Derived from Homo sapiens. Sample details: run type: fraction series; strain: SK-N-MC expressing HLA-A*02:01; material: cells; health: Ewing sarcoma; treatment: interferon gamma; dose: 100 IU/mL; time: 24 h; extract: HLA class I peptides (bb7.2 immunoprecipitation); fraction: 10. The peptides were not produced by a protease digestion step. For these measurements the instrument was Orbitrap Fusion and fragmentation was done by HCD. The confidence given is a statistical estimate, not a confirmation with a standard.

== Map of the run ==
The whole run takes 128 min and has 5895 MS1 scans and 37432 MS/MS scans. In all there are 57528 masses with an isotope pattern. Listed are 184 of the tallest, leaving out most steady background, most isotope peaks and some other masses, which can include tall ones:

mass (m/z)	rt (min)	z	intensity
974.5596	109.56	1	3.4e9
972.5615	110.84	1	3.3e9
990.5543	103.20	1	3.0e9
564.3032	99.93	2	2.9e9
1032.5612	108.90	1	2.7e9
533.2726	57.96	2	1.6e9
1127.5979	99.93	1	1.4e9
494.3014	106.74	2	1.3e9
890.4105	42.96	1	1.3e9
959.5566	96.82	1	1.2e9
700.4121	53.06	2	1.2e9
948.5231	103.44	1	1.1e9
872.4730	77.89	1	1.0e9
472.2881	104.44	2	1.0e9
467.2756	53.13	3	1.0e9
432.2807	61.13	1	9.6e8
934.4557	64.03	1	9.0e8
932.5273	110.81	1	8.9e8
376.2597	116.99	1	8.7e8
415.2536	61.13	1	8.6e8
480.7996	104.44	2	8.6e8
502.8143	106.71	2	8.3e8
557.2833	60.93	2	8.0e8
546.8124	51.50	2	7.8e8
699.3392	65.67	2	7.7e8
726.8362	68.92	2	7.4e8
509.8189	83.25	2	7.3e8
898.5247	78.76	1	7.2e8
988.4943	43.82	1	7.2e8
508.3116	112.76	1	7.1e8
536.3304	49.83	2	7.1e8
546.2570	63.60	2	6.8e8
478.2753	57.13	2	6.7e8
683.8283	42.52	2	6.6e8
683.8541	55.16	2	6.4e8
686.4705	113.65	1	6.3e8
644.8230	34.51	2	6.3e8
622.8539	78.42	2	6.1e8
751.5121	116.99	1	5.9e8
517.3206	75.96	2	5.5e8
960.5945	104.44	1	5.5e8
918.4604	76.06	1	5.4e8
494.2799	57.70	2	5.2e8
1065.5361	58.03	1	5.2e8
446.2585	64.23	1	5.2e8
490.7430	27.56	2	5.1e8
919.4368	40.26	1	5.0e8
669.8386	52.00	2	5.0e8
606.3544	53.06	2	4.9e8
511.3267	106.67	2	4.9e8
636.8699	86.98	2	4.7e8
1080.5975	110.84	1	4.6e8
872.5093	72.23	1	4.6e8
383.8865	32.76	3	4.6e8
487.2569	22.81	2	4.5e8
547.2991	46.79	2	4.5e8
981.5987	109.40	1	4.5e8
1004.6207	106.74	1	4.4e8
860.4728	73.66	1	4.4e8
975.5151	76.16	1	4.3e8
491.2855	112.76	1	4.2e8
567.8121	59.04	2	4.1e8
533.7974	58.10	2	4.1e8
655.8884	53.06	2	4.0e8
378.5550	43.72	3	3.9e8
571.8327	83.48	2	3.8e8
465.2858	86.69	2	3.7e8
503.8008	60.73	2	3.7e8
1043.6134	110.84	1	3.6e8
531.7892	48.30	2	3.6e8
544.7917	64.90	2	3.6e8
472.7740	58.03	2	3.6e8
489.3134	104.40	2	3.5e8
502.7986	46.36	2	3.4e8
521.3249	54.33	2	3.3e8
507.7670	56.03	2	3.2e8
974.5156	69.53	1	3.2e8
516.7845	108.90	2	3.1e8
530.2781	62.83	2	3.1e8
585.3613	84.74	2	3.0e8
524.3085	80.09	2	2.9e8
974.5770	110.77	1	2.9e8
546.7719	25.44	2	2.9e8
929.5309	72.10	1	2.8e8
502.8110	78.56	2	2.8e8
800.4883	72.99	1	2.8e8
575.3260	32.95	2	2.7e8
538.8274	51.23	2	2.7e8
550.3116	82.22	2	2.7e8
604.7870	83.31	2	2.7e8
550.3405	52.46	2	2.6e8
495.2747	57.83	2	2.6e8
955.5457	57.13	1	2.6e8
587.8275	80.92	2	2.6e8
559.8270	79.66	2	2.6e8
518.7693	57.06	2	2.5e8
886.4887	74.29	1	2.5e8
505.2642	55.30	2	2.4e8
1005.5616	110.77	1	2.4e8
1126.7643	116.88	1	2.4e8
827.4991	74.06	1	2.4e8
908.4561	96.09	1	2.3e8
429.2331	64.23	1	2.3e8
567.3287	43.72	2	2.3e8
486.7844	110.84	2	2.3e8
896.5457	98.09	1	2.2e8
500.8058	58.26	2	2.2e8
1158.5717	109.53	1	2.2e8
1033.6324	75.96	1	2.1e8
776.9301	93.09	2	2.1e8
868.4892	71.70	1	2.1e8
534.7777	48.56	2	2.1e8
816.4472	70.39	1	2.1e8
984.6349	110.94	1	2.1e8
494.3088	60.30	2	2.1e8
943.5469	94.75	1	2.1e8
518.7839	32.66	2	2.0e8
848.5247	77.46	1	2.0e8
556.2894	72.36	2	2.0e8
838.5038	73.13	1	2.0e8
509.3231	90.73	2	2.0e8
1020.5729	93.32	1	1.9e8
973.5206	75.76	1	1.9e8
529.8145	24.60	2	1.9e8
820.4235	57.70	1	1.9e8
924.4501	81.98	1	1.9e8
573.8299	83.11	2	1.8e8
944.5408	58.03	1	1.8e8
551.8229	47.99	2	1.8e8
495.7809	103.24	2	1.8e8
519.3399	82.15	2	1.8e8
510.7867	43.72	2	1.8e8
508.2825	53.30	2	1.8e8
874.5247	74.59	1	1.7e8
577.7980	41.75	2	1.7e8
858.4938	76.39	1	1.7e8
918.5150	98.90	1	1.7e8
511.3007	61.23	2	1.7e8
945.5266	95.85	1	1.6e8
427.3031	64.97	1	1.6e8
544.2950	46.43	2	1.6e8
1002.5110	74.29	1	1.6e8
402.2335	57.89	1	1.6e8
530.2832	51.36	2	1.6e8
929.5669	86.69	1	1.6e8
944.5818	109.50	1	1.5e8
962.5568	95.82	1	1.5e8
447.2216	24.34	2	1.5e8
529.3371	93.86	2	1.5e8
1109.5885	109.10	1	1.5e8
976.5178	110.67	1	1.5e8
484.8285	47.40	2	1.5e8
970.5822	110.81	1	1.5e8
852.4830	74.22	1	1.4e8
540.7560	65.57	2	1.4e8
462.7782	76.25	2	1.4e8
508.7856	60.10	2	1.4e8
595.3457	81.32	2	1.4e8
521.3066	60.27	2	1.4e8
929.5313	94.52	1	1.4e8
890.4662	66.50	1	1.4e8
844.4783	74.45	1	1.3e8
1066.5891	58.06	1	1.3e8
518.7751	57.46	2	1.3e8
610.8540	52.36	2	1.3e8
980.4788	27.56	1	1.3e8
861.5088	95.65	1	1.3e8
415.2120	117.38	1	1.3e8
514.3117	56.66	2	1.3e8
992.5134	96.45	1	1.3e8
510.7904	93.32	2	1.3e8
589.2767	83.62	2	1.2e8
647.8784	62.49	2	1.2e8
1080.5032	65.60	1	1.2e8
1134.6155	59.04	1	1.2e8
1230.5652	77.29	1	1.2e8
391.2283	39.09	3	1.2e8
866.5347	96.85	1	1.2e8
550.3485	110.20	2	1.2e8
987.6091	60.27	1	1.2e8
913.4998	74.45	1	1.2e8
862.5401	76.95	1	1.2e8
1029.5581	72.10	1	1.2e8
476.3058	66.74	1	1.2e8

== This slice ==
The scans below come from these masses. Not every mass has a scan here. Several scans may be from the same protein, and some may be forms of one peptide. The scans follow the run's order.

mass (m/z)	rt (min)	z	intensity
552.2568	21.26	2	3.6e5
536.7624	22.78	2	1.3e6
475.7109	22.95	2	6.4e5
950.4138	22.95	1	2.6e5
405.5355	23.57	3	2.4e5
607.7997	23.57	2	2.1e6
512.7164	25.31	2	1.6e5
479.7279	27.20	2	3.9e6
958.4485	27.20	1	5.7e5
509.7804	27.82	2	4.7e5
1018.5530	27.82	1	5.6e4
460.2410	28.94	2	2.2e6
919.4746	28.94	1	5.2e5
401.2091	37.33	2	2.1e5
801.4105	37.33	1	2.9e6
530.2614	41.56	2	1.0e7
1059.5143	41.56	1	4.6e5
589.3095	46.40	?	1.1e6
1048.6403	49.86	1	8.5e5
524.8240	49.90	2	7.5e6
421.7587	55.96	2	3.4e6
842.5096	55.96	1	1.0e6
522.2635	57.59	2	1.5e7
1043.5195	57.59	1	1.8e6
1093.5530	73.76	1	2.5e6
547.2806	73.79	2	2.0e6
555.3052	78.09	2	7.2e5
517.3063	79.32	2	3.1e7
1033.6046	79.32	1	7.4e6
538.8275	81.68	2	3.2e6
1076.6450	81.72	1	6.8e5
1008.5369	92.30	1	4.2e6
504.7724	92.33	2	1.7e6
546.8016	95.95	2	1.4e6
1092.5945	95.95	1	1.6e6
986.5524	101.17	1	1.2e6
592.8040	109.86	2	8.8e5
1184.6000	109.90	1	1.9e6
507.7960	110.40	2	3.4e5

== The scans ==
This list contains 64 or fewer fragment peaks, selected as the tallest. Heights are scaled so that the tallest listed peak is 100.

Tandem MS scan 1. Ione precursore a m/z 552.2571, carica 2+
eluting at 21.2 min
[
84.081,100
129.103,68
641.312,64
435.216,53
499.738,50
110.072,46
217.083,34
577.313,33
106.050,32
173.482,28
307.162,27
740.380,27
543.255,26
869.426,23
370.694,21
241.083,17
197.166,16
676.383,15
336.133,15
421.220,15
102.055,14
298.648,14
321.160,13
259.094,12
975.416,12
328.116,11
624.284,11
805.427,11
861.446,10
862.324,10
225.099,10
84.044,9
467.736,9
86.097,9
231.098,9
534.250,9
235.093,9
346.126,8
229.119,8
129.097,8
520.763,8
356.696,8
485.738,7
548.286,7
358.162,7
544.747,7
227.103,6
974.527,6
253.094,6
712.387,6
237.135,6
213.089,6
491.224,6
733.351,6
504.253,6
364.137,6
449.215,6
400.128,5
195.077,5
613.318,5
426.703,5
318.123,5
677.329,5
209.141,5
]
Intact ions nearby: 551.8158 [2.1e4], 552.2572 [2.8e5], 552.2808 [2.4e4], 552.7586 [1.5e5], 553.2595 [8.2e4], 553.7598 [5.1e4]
Call: KIM(ox)DHVEES, probability 99%
Peak annotations: {"84.044": "E-H2O immonium", "84.081": "K-NH3 immonium", "86.097": "L/I immonium", "102.055": "E immonium", "106.050": "y1", "110.072": "H immonium", "209.141": "internal HV-CO", "217.083": "y2-H2O", "225.099": "internal DH-CO", "229.119": "internal VE", "231.098": "internal EE-CO", "235.093": "y2", "237.135": "internal HV", "241.083": "internal EE-H2O", "253.094": "internal DH", "259.094": "internal EE", "321.160": "b5²⁺", "346.126": "y3-H2O", "358.162": "internal VEE", "364.137": "y3", "370.694": "b6²⁺", "400.128": "internal M(ox)DH", "426.703": "b7-NH3²⁺", "435.216": "b7²⁺", "491.224": "b8-NH3²⁺", "499.738": "b8²⁺", "504.253": "b4", "543.255": "parent-H2O²⁺", "577.313": "b5-CH4SO", "613.318": "a5", "624.284": "b5-NH3", "641.312": "b5", "676.383": "b6-CH4SO", "712.387": "a6", "740.380": "b6", "805.427": "b7-CH4SO", "862.324": "y7", "869.426": "b7", "975.416": "y8"}

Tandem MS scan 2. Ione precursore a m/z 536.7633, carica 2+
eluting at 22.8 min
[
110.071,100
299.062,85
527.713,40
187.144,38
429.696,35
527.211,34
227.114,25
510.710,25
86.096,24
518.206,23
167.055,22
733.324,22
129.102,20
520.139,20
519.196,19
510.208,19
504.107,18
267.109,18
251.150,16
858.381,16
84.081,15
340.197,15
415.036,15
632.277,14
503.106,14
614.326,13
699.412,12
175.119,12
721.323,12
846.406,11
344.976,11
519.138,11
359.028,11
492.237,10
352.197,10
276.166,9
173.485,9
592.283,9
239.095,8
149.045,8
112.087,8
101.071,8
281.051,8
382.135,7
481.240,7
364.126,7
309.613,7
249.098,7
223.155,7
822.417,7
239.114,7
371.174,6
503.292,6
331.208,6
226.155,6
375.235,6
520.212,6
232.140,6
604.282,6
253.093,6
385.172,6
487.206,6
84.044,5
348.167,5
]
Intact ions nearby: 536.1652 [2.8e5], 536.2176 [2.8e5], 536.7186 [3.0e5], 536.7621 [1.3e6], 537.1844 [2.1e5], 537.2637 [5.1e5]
Call: TIHEHDLHA, probability 99%
Peak annotations: {"84.044": "E-H2O immonium", "86.096": "L/I immonium", "110.071": "H immonium", "187.144": "a2", "227.114": "y2", "340.197": "y3", "352.197": "b3", "364.126": "internal EHD-H2O", "382.135": "internal EHD", "429.696": "y7²⁺", "481.240": "b4", "492.237": "b8²⁺", "519.196": "internal HEHD", "592.283": "y5", "721.323": "y6", "733.324": "b6", "846.406": "b7", "858.381": "y7"}

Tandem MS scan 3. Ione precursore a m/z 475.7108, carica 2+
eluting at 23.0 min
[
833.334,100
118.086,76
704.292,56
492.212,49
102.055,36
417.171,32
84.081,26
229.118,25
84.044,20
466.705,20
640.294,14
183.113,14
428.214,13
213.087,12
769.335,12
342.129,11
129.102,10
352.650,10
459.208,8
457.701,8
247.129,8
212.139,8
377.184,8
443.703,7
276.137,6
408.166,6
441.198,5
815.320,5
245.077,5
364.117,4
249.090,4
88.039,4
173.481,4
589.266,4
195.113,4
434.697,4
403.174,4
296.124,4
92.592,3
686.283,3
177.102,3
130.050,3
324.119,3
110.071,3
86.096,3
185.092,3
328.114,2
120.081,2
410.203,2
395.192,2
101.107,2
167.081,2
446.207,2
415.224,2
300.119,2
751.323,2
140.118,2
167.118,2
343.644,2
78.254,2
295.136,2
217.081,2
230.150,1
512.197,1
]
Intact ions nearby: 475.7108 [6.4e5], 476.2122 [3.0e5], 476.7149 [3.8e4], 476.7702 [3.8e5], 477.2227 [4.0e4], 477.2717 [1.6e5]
Call: KM(ox)TDPDEV, probability 99%
Peak annotations: {"84.044": "E-H2O immonium", "84.081": "K-NH3 immonium", "88.039": "D immonium", "101.107": "a1", "102.055": "E immonium", "118.086": "y1", "185.092": "internal DP-CO", "212.139": "b2-CH4SO", "213.087": "internal DP", "217.081": "internal TD", "229.118": "y2-H2O", "245.077": "internal DE", "247.129": "y2", "249.090": "internal M(ox)T", "276.137": "b2", "295.136": "b5²⁺", "324.119": "internal PDE-H2O", "328.114": "internal DPD", "342.129": "internal PDE", "343.644": "b6-H2O²⁺", "352.650": "b6²⁺", "364.117": "internal M(ox)TD", "377.184": "b3", "408.166": "b7-H2O²⁺", "417.171": "b7²⁺", "428.214": "b4-CH4SO", "441.198": "y4-H2O", "459.208": "y4", "466.705": "parent-H2O²⁺", "492.212": "b4", "589.266": "b5", "640.294": "b6-CH4SO", "686.283": "b6-H2O", "704.292": "b6", "769.335": "b7-CH4SO", "815.320": "b7-H2O", "833.334": "b7"}

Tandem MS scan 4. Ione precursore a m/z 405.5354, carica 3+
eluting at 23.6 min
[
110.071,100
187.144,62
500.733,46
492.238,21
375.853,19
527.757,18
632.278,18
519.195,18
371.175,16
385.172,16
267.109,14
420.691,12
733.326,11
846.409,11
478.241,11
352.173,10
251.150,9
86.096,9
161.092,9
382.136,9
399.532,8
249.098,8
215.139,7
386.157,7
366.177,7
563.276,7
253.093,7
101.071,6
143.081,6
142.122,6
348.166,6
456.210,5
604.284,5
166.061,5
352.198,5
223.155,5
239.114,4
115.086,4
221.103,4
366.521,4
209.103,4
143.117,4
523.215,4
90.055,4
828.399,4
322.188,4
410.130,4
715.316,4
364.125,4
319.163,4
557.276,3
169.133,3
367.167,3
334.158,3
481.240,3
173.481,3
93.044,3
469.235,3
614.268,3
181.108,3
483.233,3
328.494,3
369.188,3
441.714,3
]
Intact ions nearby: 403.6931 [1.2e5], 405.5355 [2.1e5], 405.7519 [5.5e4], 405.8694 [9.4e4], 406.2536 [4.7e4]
Against scan 2, the neutral mass is about 142.07 Da heavier. The peaks in common include scan 2's b3, b4, b6, b7 and b8²⁺. Shifted by that mass, divided by the ion's charge: that scan's y2 to 369.188 (y4 here), y7²⁺ to 500.733 (y9²⁺ here).
Call: TIHEHDLHAAA, probability 99%
Peak annotations: {"86.096": "L/I immonium", "90.055": "y1", "110.071": "H immonium", "143.081": "y2-H2O", "161.092": "y2", "181.108": "internal HA-CO", "187.144": "a2", "209.103": "internal HA", "215.139": "b2", "223.155": "internal IH-CO", "239.114": "internal HE-CO", "249.098": "internal HE-H2O", "251.150": "internal IH", "253.093": "internal HD", "267.109": "internal HE", "322.188": "internal LHA", "334.158": "y9³⁺", "352.198": "b3", "364.125": "internal EHD-H2O", "366.177": "internal HDL", "367.167": "b6²⁺", "369.188": "y4", "382.136": "internal EHD", "399.532": "parent-H2O³⁺", "481.240": "b4", "483.233": "b8-H2O²⁺", "492.238": "b8²⁺", "500.733": "y9²⁺", "519.195": "internal HEHD", "527.757": "b9²⁺", "557.276": "y10²⁺", "563.276": "b10²⁺", "715.316": "b6-H2O", "733.326": "b6", "828.399": "b7-H2O", "846.409": "b7"}

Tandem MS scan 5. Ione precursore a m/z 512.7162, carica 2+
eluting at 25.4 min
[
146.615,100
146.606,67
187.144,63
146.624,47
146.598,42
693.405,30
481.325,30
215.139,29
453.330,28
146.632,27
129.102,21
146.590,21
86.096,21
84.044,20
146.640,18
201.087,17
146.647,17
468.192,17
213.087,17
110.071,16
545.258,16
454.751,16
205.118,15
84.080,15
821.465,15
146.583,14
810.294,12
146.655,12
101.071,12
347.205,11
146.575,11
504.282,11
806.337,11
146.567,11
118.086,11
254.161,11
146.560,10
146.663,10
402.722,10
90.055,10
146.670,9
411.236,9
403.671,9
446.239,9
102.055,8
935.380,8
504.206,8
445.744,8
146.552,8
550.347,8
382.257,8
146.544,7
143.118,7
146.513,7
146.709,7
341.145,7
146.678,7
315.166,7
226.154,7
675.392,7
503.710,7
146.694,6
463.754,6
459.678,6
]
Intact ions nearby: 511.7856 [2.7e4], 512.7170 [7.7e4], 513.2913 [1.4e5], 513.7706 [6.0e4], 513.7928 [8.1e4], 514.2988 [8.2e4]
Call: TLSENNM(ox)EA, probability 99%
Peak annotations: {"84.044": "E-H2O immonium", "86.096": "L/I immonium", "90.055": "y1", "102.055": "E immonium", "187.144": "a2", "201.087": "y2-H2O", "215.139": "b2", "503.710": "parent-H2O²⁺", "504.206": "parent-NH3²⁺", "545.258": "b5", "806.337": "b7", "810.294": "y7", "935.380": "b8"}

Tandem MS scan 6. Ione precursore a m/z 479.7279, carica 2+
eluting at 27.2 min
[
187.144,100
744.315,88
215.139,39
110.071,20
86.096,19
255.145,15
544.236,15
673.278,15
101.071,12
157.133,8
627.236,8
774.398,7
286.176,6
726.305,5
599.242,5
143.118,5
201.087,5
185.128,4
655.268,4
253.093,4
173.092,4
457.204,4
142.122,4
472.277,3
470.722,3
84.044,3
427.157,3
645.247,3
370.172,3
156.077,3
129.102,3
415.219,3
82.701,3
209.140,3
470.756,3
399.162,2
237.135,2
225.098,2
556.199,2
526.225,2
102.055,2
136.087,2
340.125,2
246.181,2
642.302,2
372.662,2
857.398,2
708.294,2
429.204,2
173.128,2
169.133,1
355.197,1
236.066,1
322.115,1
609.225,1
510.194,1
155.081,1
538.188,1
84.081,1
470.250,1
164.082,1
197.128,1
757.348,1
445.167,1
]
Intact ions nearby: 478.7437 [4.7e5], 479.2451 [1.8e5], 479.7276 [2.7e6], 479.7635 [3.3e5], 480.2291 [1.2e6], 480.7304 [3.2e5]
Call: TLAESSDHV, probability 99%
Peak annotations: {"84.044": "E-H2O immonium", "86.096": "L/I immonium", "102.055": "E immonium", "110.071": "H immonium", "157.133": "internal LA-CO", "173.092": "internal AE-CO", "185.128": "internal LA", "187.144": "a2", "197.128": "b2-H2O", "201.087": "internal AE", "215.139": "b2", "225.098": "internal DH-CO", "237.135": "y2-H2O", "253.093": "internal DH", "255.145": "y2", "286.176": "b3", "322.115": "internal SDH-H2O", "340.125": "internal SDH", "370.172": "y3", "372.662": "y7²⁺", "415.219": "b4", "427.157": "internal SSDH", "429.204": "y8²⁺", "457.204": "y4", "470.722": "parent-H2O²⁺", "526.225": "y5-H2O", "544.236": "y5", "655.268": "y6-H2O", "673.278": "y6", "726.305": "y7-H2O", "744.315": "y7", "857.398": "y8"}

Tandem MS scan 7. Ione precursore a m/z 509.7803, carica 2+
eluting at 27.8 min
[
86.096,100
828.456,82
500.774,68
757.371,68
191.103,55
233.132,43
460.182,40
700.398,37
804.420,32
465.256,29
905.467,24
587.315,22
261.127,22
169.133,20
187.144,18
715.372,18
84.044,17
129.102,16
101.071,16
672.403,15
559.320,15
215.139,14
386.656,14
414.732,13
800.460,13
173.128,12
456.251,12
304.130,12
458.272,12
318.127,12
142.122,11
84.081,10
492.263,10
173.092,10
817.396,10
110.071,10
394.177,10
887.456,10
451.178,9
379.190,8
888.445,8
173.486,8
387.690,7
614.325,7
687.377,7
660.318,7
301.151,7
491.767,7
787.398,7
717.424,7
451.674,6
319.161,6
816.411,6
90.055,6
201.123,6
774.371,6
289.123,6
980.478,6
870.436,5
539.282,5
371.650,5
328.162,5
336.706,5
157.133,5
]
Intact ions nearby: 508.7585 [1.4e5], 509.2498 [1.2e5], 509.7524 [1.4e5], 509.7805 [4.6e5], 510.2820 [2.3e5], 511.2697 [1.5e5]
Call: ITSREIQTA, probability 99%
Peak annotations: {"84.044": "E-H2O immonium", "86.096": "L/I immonium", "90.055": "y1", "101.071": "Q immonium", "173.092": "y2-H2O", "187.144": "a2", "191.103": "y2", "215.139": "b2", "301.151": "y3-H2O", "319.161": "y3", "414.732": "b7²⁺", "456.251": "b8-H2O²⁺", "458.272": "b4", "465.256": "b8²⁺", "500.774": "parent-H2O²⁺", "559.320": "a5", "587.315": "b5", "672.403": "a6", "700.398": "b6", "787.398": "y7-NH3", "800.460": "a7", "804.420": "y7", "828.456": "b7", "887.456": "y8-H2O", "888.445": "y8-NH3", "905.467": "y8"}

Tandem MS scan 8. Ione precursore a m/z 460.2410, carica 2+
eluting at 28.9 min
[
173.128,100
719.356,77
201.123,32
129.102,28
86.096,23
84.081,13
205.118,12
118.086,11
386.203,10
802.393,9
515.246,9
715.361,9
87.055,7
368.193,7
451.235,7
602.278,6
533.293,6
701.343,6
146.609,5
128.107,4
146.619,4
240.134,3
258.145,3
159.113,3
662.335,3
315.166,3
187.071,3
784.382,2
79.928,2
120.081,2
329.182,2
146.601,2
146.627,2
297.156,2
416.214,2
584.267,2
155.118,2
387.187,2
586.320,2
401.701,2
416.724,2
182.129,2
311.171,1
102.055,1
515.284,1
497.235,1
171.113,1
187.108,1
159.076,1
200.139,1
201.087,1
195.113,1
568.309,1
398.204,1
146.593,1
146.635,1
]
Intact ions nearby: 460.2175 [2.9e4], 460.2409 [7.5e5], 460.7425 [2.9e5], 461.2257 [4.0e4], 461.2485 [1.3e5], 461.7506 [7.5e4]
Call: SLGEKAESV, probability 99%
Peak annotations: {"84.081": "K-NH3 immonium", "86.096": "L/I immonium", "102.055": "E immonium", "118.086": "y1", "159.076": "internal GE-CO", "171.113": "internal LG", "173.128": "a2", "187.071": "internal GE", "187.108": "y2-H2O", "200.139": "internal KA", "201.087": "internal AE", "201.123": "b2", "205.118": "y2", "240.134": "b3-H2O", "258.145": "b3", "297.156": "internal GEK-H2O", "311.171": "internal EKA-H2O", "315.166": "internal GEK", "329.182": "internal EKA", "386.203": "internal GEKA", "387.187": "b4", "401.701": "b8²⁺", "416.214": "internal KAES", "416.724": "y8²⁺", "451.235": "parent-H2O²⁺", "515.284": "b5", "533.293": "y5", "568.309": "b6-H2O", "586.320": "b6", "662.335": "y6", "701.343": "y7-H2O", "715.361": "b7", "719.356": "y7", "784.382": "b8-H2O", "802.393": "b8"}

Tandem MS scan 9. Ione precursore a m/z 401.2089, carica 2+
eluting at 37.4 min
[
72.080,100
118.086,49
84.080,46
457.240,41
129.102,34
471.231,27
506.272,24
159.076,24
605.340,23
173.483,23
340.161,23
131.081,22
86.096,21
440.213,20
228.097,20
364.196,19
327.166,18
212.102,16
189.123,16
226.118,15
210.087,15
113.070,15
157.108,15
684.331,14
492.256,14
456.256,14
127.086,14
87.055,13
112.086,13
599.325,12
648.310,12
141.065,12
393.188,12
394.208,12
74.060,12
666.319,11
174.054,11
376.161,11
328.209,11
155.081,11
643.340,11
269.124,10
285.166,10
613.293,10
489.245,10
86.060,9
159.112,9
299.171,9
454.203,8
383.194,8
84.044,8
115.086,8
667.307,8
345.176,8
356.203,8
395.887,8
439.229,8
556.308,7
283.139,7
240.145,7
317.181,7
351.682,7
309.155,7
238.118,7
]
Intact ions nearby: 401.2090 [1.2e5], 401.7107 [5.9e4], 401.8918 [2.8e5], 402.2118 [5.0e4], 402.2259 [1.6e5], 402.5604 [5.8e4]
Call: GTSVGPNAV, probability 90%
Peak annotations: {"72.080": "V immonium", "74.060": "T immonium", "87.055": "N immonium", "118.086": "y1", "131.081": "a2", "141.065": "b2-H2O", "159.076": "b2", "189.123": "y2", "228.097": "b3-H2O", "269.124": "internal GPN", "283.139": "internal PNA", "317.181": "a4", "327.166": "b4-H2O", "340.161": "internal GPNA", "345.176": "b4", "383.194": "y4-NH3", "440.213": "y5-NH3", "457.240": "y5", "556.308": "y6", "613.293": "b7", "643.340": "y7", "666.319": "b8-H2O", "667.307": "b8-NH3", "684.331": "b8"}

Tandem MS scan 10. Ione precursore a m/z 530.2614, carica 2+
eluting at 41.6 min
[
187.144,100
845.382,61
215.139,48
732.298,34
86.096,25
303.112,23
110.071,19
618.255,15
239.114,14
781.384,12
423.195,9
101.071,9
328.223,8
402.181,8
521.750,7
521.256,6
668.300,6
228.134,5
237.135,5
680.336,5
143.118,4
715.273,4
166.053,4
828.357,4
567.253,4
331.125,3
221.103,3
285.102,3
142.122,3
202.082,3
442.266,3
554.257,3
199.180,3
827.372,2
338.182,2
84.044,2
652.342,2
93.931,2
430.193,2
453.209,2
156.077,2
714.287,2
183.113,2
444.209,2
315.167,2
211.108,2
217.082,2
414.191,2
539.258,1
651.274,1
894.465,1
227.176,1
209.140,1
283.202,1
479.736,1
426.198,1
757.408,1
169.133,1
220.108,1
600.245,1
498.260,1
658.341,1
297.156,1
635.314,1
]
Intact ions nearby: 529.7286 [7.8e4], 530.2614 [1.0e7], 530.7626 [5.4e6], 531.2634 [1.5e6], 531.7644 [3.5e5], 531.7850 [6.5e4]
Call: TLLNSEVHM(ox), probability 99%
Peak annotations: {"84.044": "E-H2O immonium", "86.096": "L/I immonium", "110.071": "H immonium", "166.053": "y1", "187.144": "a2", "199.180": "internal LL-CO", "202.082": "internal NS", "209.140": "internal VH-CO", "215.139": "b2", "217.082": "internal SE", "227.176": "internal LL", "228.134": "internal LN", "237.135": "internal VH", "239.114": "y2-CH4SO", "285.102": "y2-H2O", "297.156": "internal LNS-H2O", "303.112": "y2", "315.167": "internal LNS", "328.223": "b3", "331.125": "internal NSE", "338.182": "y3-CH4SO", "402.181": "y3", "414.191": "y7-H2O²⁺", "423.195": "y7²⁺", "430.193": "internal NSEV", "442.266": "b4", "444.209": "internal LNSE", "453.209": "internal SEVH", "479.736": "y8²⁺", "498.260": "parent-CH4SO²⁺", "521.256": "parent-H2O²⁺", "521.750": "parent-NH3²⁺", "554.257": "y5-CH4SO", "600.245": "y5-H2O", "618.255": "y5", "658.341": "b6", "668.300": "y6-CH4SO", "714.287": "y6-H2O", "715.273": "y6-NH3", "732.298": "y6", "757.408": "b7", "781.384": "y7-CH4SO", "827.372": "y7-H2O", "828.357": "y7-NH3", "845.382": "y7", "894.465": "b8"}

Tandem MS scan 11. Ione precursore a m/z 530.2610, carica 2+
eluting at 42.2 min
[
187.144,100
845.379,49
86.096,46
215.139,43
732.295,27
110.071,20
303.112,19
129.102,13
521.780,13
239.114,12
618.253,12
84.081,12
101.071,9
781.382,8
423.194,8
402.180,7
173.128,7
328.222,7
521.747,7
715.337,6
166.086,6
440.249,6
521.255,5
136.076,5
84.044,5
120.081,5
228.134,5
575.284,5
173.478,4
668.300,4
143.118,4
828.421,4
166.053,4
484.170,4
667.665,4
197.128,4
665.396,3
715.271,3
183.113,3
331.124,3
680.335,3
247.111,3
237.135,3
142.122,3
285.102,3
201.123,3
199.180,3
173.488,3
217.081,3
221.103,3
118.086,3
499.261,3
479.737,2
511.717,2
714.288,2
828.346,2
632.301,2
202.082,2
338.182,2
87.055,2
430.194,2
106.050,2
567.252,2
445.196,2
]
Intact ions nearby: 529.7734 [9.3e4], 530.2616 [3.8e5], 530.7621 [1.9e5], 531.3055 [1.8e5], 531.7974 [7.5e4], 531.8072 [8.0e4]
Same precursor as scan 10. The peaks in common include scan 10's y1, y2, y3, y5, y6, y7, y7²⁺ and y8²⁺.
Call: TLLNSEVHM(ox), probability 99%
Peak annotations: {"84.044": "E-H2O immonium", "86.096": "L/I immonium", "87.055": "N immonium", "110.071": "H immonium", "166.053": "y1", "187.144": "a2", "197.128": "b2-H2O", "202.082": "internal NS", "215.139": "b2", "217.081": "internal SE", "228.134": "internal LN", "237.135": "internal VH", "239.114": "y2-CH4SO", "285.102": "y2-H2O", "303.112": "y2", "328.222": "b3", "331.124": "internal NSE", "338.182": "y3-CH4SO", "402.180": "y3", "423.194": "y7²⁺", "430.194": "internal NSEV", "479.737": "y8²⁺", "521.255": "parent-H2O²⁺", "521.747": "parent-NH3²⁺", "618.253": "y5", "668.300": "y6-CH4SO", "714.288": "y6-H2O", "715.271": "y6-NH3", "732.295": "y6", "781.382": "y7-CH4SO", "845.379": "y7"}

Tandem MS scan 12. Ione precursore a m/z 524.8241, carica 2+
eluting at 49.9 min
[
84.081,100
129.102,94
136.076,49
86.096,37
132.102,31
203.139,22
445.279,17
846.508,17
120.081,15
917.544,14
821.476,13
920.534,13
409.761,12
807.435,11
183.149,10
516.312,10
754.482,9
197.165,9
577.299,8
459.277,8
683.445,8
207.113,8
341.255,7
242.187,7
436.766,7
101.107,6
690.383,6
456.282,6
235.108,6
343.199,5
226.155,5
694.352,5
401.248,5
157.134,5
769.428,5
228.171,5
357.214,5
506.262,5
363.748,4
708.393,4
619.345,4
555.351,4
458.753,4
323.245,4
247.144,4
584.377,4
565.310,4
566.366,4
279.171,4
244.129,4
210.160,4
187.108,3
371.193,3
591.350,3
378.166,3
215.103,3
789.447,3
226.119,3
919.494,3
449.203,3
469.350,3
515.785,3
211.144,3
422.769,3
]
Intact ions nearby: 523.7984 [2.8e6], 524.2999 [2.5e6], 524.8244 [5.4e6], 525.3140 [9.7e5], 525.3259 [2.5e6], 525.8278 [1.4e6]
Call: KVLKDVYAL, probability 99%
Peak annotations: {"84.081": "K-NH3 immonium", "86.096": "L/I immonium", "101.107": "a1", "132.102": "y1", "136.076": "Y immonium", "203.139": "y2", "210.160": "b2-H2O", "211.144": "b2-NH3", "228.171": "b2", "323.245": "b3-H2O", "341.255": "b3", "343.199": "internal KDV", "357.214": "internal LKD", "378.166": "internal DVY", "449.203": "internal DVYA", "456.282": "internal VLKD", "459.277": "b8²⁺", "469.350": "b4", "506.262": "internal KDVY", "516.312": "parent-NH3²⁺", "566.366": "b5-H2O", "584.377": "b5", "683.445": "b6", "690.383": "y6-H2O", "708.393": "y6", "821.476": "y7", "846.508": "b7", "917.544": "b8"}

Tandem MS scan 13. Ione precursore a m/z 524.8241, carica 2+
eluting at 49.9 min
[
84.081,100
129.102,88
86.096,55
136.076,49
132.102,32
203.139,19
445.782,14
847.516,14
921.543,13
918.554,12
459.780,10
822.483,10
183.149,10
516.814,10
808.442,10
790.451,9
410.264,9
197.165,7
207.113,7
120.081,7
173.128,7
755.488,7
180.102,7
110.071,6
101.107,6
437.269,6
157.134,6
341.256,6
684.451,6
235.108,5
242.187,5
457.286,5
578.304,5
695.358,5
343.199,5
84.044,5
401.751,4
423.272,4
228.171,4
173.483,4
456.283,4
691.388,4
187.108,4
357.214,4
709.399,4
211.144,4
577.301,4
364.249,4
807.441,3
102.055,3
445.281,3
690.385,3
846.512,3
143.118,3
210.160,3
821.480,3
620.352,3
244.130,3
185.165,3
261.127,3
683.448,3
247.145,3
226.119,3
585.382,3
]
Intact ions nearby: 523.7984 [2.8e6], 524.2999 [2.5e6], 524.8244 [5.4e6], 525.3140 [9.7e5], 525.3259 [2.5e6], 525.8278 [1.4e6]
The same precursor as scan 12 and at about the same time. Recurring here: that scan's b2, b3, b6, b7, y1, y2 and y7.
Call: KVLKDVYAL, probability 99%
Peak annotations: {"84.081": "K-NH3 immonium", "86.096": "L/I immonium", "101.107": "a1", "132.102": "y1", "136.076": "Y immonium", "203.139": "y2", "210.160": "b2-H2O", "211.144": "b2-NH3", "228.171": "b2", "341.256": "b3", "343.199": "internal KDV", "357.214": "internal LKD", "456.283": "internal VLKD", "683.448": "b6", "690.385": "y6-H2O", "821.480": "y7", "846.512": "b7"}

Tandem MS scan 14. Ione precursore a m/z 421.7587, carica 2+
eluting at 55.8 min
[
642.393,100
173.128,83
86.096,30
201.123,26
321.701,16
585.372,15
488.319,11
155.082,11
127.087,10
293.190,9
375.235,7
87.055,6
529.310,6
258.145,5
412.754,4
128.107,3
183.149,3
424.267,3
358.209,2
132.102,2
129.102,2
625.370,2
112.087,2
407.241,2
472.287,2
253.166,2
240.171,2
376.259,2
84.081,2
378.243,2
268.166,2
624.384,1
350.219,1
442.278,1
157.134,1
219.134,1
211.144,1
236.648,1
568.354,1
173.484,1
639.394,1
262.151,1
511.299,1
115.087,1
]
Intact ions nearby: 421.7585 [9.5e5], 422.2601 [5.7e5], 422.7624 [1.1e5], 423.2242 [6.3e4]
Call: SLGPIRSL, probability 90%; SLGPRLSL, probability 5%
The fragments do not clearly separate these candidates.
Peak annotations (first sequence): {"86.096": "L/I immonium", "112.087": "R-NH3 immonium", "127.087": "internal GP-CO", "132.102": "y1", "155.082": "internal GP", "173.128": "a2", "183.149": "internal PI-CO", "201.123": "b2", "211.144": "internal PI", "219.134": "y2", "258.145": "b3", "268.166": "internal LGP", "293.190": "y5²⁺", "321.701": "y6²⁺", "358.209": "y3-NH3", "375.235": "y3", "378.243": "y7²⁺", "412.754": "parent-H2O²⁺", "424.267": "internal GPIR", "488.319": "y4", "585.372": "y5", "624.384": "b6", "625.370": "y6-NH3", "642.393": "y6"}

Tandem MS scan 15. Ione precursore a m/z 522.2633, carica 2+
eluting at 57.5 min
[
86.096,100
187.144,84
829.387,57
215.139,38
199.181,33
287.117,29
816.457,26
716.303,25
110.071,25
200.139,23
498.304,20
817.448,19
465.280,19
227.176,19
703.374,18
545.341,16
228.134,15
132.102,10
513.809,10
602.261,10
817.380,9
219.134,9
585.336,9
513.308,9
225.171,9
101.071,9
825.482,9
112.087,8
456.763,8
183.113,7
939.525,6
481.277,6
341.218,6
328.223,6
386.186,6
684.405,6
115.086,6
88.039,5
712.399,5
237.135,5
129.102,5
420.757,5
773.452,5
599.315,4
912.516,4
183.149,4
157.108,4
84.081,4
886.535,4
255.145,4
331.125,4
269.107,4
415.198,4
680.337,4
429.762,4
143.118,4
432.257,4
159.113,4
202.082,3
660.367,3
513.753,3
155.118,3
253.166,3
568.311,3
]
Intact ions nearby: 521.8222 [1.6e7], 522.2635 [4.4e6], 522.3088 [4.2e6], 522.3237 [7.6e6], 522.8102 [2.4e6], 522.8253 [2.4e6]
Against scan 11, this peptide measures about 16.00 Da lighter. Shared peaks include that scan's b2 and b3. Moved by the same mass: scan 11's y2 to 287.117, y3 to 386.186, y5 to 602.261, y6 to 716.303, y7 to 829.387.
Call: TLLNSEVHM, probability 99%
Peak annotations: {"86.096": "L/I immonium", "110.071": "H immonium", "187.144": "a2", "199.181": "internal LL-CO", "200.139": "internal LN-CO", "202.082": "internal NS", "215.139": "b2", "227.176": "internal LL", "228.134": "internal LN", "237.135": "internal VH", "269.107": "y2-H2O", "287.117": "y2", "328.223": "b3", "331.125": "internal NSE", "341.218": "internal LLN", "386.186": "y3", "415.198": "y7²⁺", "513.753": "parent-NH3²⁺", "602.261": "y5", "716.303": "y6", "829.387": "y7"}
Probably co-isolated: RLLDSVRAI, charge 2, m/z 521.82; its peaks: y1 132.102, b4 498.304, y5 545.341, b5 585.336, y6 660.367, b6 684.405, y7 773.452, y8 886.535

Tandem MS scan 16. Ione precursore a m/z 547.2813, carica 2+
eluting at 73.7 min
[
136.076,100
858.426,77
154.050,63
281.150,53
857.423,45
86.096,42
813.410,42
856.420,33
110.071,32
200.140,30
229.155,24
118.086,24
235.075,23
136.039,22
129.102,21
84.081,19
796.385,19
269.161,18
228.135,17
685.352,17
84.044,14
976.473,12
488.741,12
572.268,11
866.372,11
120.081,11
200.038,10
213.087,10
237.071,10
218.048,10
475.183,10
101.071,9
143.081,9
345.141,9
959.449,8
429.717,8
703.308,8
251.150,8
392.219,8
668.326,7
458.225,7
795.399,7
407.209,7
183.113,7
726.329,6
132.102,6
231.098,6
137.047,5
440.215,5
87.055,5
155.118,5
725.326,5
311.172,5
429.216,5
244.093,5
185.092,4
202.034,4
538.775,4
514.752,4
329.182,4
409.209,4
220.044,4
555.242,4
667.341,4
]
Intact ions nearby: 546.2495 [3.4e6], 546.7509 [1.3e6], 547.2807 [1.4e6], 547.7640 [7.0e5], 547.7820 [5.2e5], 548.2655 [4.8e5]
Call: NLTENLQYV, probability 99%
Peak annotations: {"84.044": "E-H2O immonium", "86.096": "L/I immonium", "87.055": "a1", "101.071": "Q immonium", "118.086": "y1", "136.076": "Y immonium", "200.140": "a2", "213.087": "internal TE-H2O", "228.135": "b2", "231.098": "internal TE", "244.093": "internal EN", "281.150": "y2", "311.172": "b3-H2O", "329.182": "b3", "345.141": "internal TEN", "409.209": "y3", "440.215": "b4-H2O", "458.225": "b4", "555.242": "b5-NH3", "572.268": "b5", "667.341": "b6-H2O", "668.326": "b6-NH3", "685.352": "b6", "795.399": "b7-H2O", "796.385": "b7-NH3", "813.410": "b7", "959.449": "b8-NH3", "976.473": "b8"}

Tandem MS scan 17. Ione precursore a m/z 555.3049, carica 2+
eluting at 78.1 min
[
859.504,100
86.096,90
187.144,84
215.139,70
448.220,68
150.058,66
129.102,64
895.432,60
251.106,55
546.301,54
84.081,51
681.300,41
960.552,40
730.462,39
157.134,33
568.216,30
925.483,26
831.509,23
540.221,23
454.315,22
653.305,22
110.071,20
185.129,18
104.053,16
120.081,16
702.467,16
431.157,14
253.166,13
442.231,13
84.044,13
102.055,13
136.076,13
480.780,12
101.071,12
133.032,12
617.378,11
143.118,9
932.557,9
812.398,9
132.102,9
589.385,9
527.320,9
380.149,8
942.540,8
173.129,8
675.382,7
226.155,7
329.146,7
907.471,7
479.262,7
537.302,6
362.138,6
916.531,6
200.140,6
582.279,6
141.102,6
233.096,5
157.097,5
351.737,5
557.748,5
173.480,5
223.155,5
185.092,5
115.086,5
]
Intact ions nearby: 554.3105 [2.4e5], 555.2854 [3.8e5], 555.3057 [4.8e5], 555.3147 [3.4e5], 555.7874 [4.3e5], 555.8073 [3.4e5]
Call: ALIRYLETM, probability 99%
Peak annotations: {"84.044": "E-H2O immonium", "86.096": "L/I immonium", "102.055": "E immonium", "104.053": "M immonium", "136.076": "Y immonium", "150.058": "y1", "157.134": "a2", "185.129": "b2", "233.096": "y2-H2O", "251.106": "y2", "362.138": "y3-H2O", "380.149": "y3", "454.315": "b4", "480.780": "b8²⁺", "546.301": "parent-H2O²⁺", "589.385": "a5", "617.378": "b5", "702.467": "a6", "730.462": "b6", "812.398": "y6", "831.509": "a7", "859.504": "b7", "907.471": "y7-H2O", "925.483": "y7", "932.557": "a8", "942.540": "b8-H2O", "960.552": "b8"}

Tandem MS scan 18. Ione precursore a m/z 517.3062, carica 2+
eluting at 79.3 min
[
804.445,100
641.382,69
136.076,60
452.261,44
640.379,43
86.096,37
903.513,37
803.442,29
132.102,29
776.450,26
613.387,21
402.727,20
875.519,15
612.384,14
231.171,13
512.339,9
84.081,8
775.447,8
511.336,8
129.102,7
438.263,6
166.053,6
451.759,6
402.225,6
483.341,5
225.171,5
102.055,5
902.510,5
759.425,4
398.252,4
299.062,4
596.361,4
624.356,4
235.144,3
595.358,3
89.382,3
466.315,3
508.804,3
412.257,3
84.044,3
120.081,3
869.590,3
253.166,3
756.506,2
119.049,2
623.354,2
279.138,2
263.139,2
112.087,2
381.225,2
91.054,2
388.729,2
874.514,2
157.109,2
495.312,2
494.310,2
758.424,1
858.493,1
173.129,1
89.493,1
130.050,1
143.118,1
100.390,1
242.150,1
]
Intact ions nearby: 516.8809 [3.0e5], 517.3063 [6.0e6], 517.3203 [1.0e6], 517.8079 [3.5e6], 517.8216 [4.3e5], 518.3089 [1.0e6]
Call: RLAGLEYVL, probability 99%
Peak annotations: {"84.044": "E-H2O immonium", "86.096": "L/I immonium", "102.055": "E immonium", "112.087": "R-NH3 immonium", "132.102": "y1", "136.076": "Y immonium", "231.171": "y2", "242.150": "internal LAG", "253.166": "b2-NH3", "381.225": "b4-NH3", "398.252": "b4", "402.225": "b7²⁺", "451.759": "b8²⁺", "483.341": "a5", "494.310": "b5-NH3", "511.336": "b5", "612.384": "a6", "623.354": "b6-NH3", "640.379": "b6", "775.447": "a7", "803.442": "b7", "874.514": "a8", "902.510": "b8"}

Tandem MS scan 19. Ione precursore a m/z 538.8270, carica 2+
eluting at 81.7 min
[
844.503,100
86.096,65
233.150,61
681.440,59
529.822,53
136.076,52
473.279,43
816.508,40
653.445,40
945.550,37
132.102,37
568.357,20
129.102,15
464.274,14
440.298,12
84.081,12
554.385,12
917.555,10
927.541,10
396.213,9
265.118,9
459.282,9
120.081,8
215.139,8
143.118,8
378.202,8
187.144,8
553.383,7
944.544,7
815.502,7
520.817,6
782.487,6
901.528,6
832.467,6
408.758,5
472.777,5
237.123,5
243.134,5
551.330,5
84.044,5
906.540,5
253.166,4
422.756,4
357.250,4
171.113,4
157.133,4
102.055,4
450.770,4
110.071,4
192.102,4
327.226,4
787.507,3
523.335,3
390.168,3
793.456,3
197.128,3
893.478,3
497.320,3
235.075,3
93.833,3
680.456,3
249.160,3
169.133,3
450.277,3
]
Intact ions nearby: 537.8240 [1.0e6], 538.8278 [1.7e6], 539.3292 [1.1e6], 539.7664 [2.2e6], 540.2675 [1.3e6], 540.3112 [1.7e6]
Call: GLLRGALYTL, probability 99%
Peak annotations: {"86.096": "L/I immonium", "132.102": "y1", "136.076": "Y immonium", "143.118": "a2", "171.113": "b2", "215.139": "y2-H2O", "233.150": "y2", "237.123": "internal YT-CO", "265.118": "internal YT", "378.202": "y3-H2O", "396.213": "y3", "422.756": "b8²⁺", "440.298": "b4", "464.274": "b9-H2O²⁺", "473.279": "b9²⁺", "497.320": "b5", "529.822": "parent-H2O²⁺", "551.330": "b6-NH3", "568.357": "b6", "653.445": "a7", "681.440": "b7", "793.456": "y7", "816.508": "a8", "844.503": "b8", "906.540": "y8", "917.555": "a9", "927.541": "b9-H2O", "945.550": "b9"}

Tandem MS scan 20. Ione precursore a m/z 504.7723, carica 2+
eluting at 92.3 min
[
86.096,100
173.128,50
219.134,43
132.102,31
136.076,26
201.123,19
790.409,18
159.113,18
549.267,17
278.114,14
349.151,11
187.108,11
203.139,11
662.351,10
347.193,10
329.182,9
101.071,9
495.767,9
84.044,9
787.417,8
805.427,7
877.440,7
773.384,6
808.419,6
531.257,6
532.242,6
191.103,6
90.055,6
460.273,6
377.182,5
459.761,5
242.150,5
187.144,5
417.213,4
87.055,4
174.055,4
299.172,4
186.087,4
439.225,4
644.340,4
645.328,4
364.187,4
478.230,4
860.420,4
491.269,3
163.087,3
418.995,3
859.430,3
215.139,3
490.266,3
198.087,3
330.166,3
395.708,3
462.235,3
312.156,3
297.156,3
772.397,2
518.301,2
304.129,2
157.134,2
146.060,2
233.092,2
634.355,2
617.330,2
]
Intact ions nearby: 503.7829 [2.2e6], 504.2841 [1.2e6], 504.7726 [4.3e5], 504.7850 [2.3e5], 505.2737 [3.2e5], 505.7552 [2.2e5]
Call: SLYNALQSL, probability 99%
Peak annotations: {"84.044": "Q-NH3 immonium", "86.096": "L/I immonium", "87.055": "N immonium", "101.071": "Q immonium", "132.102": "y1", "136.076": "Y immonium", "173.128": "a2", "186.087": "internal NA", "201.123": "b2", "219.134": "y2", "242.150": "internal LQ", "278.114": "internal YN", "299.172": "internal NAL", "329.182": "y3-H2O", "330.166": "y3-NH3", "347.193": "y3", "349.151": "internal YNA", "364.187": "b3", "460.273": "y4", "462.235": "internal LYNA", "478.230": "b4", "495.767": "parent-H2O²⁺", "531.257": "b5-H2O", "532.242": "b5-NH3", "549.267": "b5", "634.355": "a6", "644.340": "b6-H2O", "645.328": "b6-NH3", "662.351": "b6", "772.397": "b7-H2O", "773.384": "b7-NH3", "790.409": "b7", "808.419": "y7", "859.430": "b8-H2O", "860.420": "b8-NH3", "877.440": "b8"}

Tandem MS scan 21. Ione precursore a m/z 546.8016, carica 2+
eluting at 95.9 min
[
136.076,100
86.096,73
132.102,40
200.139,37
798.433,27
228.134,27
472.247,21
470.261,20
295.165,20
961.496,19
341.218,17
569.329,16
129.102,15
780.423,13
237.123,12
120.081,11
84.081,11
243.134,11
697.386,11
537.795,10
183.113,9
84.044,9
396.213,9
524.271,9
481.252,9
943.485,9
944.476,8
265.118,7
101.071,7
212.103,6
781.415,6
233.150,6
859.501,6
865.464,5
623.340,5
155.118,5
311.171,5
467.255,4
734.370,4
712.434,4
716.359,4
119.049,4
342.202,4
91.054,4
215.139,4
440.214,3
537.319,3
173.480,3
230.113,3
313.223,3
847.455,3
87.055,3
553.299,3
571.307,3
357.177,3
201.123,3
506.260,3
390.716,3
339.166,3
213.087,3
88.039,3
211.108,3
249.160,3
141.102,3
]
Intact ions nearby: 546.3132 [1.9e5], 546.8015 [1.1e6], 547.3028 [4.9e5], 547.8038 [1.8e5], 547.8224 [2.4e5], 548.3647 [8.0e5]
Call: NLLEVQTYI, probability 99%
Peak annotations: {"84.044": "E-H2O immonium", "86.096": "L/I immonium", "87.055": "a1", "101.071": "Q immonium", "132.102": "y1", "136.076": "Y immonium", "200.139": "a2", "211.108": "b2-NH3", "212.103": "internal QT-H2O", "215.139": "internal LE-CO", "228.134": "b2", "230.113": "internal QT", "237.123": "internal TY-CO", "243.134": "internal LE", "265.118": "internal TY", "295.165": "y2", "313.223": "a3", "339.166": "internal EVQ-H2O", "341.218": "b3", "342.202": "internal LEV", "357.177": "internal EVQ", "396.213": "y3", "470.261": "b4", "506.260": "y4-H2O", "524.271": "y4", "537.795": "parent-H2O²⁺", "569.329": "b5", "623.340": "y5", "697.386": "b6", "734.370": "y6-H2O", "780.423": "b7-H2O", "781.415": "b7-NH3", "798.433": "b7", "847.455": "y7-H2O", "865.464": "y7", "943.485": "b8-H2O", "944.476": "b8-NH3", "961.496": "b8"}

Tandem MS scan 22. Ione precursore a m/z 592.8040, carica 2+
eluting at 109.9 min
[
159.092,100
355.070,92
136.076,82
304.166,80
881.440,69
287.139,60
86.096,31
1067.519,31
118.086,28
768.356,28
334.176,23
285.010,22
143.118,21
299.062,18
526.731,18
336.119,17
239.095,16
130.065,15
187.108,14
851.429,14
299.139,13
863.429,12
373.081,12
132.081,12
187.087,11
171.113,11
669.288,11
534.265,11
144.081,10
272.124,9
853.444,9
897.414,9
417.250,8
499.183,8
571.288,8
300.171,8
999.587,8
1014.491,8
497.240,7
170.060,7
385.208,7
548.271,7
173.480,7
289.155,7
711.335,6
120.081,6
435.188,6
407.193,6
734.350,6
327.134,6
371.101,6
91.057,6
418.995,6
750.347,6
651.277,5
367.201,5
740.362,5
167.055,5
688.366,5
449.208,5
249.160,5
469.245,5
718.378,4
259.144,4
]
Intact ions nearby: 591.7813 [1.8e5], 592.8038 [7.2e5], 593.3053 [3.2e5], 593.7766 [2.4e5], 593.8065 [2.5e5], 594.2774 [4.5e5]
Call: GLYYGDVIWV, probability 99%
Peak annotations: {"86.096": "L/I immonium", "118.086": "y1", "136.076": "Y immonium", "143.118": "a2", "159.092": "W immonium", "171.113": "b2", "272.124": "internal GDV", "299.139": "internal YY-CO", "300.171": "internal IW", "304.166": "y2", "327.134": "internal YY", "334.176": "b3", "336.119": "internal YGD", "385.208": "internal GDVI", "417.250": "y3", "435.188": "internal YGDV", "469.245": "a4", "497.240": "b4", "499.183": "internal YYGD", "651.277": "b6-H2O", "669.288": "b6", "688.366": "y6", "740.362": "a7", "750.347": "b7-H2O", "768.356": "b7", "851.429": "y7", "853.444": "a8", "863.429": "b8-H2O", "881.440": "b8", "1014.491": "y8", "1067.519": "b9"}

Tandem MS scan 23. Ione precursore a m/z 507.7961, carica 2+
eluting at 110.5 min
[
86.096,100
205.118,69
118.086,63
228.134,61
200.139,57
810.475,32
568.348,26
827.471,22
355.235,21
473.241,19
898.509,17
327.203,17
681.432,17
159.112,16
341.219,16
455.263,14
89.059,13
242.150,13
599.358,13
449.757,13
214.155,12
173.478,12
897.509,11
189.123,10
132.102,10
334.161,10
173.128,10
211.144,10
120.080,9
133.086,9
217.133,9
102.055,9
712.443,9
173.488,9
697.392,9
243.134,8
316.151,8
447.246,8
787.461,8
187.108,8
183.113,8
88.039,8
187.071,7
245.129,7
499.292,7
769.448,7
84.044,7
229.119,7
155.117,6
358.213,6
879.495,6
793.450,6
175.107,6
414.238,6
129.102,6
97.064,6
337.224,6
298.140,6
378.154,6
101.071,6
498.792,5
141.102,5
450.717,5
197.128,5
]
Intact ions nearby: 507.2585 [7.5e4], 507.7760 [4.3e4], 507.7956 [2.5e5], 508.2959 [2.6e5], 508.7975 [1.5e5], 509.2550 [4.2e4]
Call: NIVQILESV, probability 98%
Peak annotations: {"84.044": "E-H2O immonium", "86.096": "L/I immonium", "101.071": "Q immonium", "102.055": "E immonium", "118.086": "y1", "187.108": "y2-H2O", "200.139": "a2", "205.118": "y2", "228.134": "b2", "243.134": "internal LE", "316.151": "y3-H2O", "327.203": "b3", "334.161": "y3", "341.219": "internal IVQ", "447.246": "y4", "455.263": "b4", "498.792": "parent-H2O²⁺", "568.348": "b5", "681.432": "b6", "769.448": "y7-H2O", "787.461": "y7", "793.450": "b7-NH3", "810.475": "b7", "879.495": "b8-H2O", "897.509": "b8"}
Probably co-isolated: QLIPFIDAV, charge 2, m/z 508.30; its peaks: y2 189.123, b2 242.150, b3 355.235, b5 599.358, b6 712.443, b7 827.471, b8 898.509

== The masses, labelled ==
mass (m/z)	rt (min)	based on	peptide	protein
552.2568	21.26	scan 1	KIM(ox)DHVEES	BRAT1
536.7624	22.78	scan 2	TIHEHDLHA	SLC39A10
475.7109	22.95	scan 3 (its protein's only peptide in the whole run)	KM(ox)TDPDEV	FLI1 (or a close relative) (rests on one peptide)
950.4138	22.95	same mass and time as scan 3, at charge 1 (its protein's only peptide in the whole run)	KM(ox)TDPDEV	FLI1 (or a close relative) (rests on one peptide)
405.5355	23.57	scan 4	TIHEHDLHAAA	SLC39A10
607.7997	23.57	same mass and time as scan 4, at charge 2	TIHEHDLHAAA	SLC39A10
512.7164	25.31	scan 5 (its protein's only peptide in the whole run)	TLSENNM(ox)EA	MRPL46 (rests on one peptide)
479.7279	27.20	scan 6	TLAESSDHV	BRAT1
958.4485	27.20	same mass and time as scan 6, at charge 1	TLAESSDHV	BRAT1
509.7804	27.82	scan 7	ITSREIQTA	H2BC5 (or a close relative)
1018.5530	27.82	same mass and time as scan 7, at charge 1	ITSREIQTA	H2BC5 (or a close relative)
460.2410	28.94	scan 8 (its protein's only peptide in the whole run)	SLGEKAESV	PHC1 (rests on one peptide)
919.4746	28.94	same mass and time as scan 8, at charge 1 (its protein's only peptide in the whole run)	SLGEKAESV	PHC1 (rests on one peptide)
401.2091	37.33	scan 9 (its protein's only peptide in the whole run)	GTSVGPNAV	HES1 (rests on one peptide)
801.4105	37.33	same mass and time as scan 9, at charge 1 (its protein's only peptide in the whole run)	GTSVGPNAV	HES1 (rests on one peptide)
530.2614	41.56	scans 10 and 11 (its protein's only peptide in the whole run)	TLLNSEVHM(ox)	POLR2D (rests on one peptide)
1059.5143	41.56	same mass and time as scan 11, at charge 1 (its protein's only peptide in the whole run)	TLLNSEVHM(ox)	POLR2D (rests on one peptide)
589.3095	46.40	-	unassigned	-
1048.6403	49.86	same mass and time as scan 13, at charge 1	KVLKDVYAL	RPF2
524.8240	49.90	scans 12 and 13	KVLKDVYAL	RPF2
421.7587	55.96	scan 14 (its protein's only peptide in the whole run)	SLGPIRSL	FIGNL1 (rests on one peptide)
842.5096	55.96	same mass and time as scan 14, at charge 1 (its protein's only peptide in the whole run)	SLGPIRSL	FIGNL1 (rests on one peptide)
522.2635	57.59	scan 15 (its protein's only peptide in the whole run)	TLLNSEVHM	POLR2D (rests on one peptide)
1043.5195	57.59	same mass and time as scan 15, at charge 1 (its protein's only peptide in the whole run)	TLLNSEVHM	POLR2D (rests on one peptide)
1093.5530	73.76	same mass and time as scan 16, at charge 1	NLTENLQYV	PLCXD1
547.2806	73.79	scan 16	NLTENLQYV	PLCXD1
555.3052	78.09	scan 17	ALIRYLETM	PLCXD1
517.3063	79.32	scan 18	RLAGLEYVL	RPF2
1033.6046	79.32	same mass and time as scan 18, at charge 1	RLAGLEYVL	RPF2
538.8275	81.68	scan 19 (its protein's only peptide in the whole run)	GLLRGALYTL	TRAPPC6A (rests on one peptide)
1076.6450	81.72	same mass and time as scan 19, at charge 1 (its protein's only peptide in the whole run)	GLLRGALYTL	TRAPPC6A (rests on one peptide)
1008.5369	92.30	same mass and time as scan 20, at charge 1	SLYNALQSL	ATM
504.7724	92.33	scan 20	SLYNALQSL	ATM
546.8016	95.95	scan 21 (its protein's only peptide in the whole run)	NLLEVQTYI	BFSP1 (rests on one peptide)
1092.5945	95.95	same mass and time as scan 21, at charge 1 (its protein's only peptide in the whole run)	NLLEVQTYI	BFSP1 (rests on one peptide)
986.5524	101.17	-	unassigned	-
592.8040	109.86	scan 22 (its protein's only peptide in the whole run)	GLYYGDVIWV	ILRUN (rests on one peptide)
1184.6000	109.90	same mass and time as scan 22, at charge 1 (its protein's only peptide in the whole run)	GLYYGDVIWV	ILRUN (rests on one peptide)
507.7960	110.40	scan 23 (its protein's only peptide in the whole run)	NIVQILESV	MSANTD2 (rests on one peptide)

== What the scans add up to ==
- Scans 1 and 6: 2 peptides of Integrator complex assembly factor BRAT1 (BRAT1, Q6PJG6). These scans cover residues 197-205 and 787-795 of its 821 residues.
- Scans 2 and 4: 2 peptides of Zinc transporter ZIP10 (SLC39A10, Q9ULF5). These scans cover residues 615-625 of its 831 residues.
- Scans 12, 13 and 18: 2 peptides of Ribosome production factor 2 homolog (RPF2, Q9H7B2). These scans cover residues 47-55 and 176-184 of its 306 residues.
- Scans 16 and 17: 2 peptides of PI-PLC X domain-containing protein 1 (PLCXD1, Q9NUJ7). These scans cover residues 230-238 and 253-261 of its 323 residues.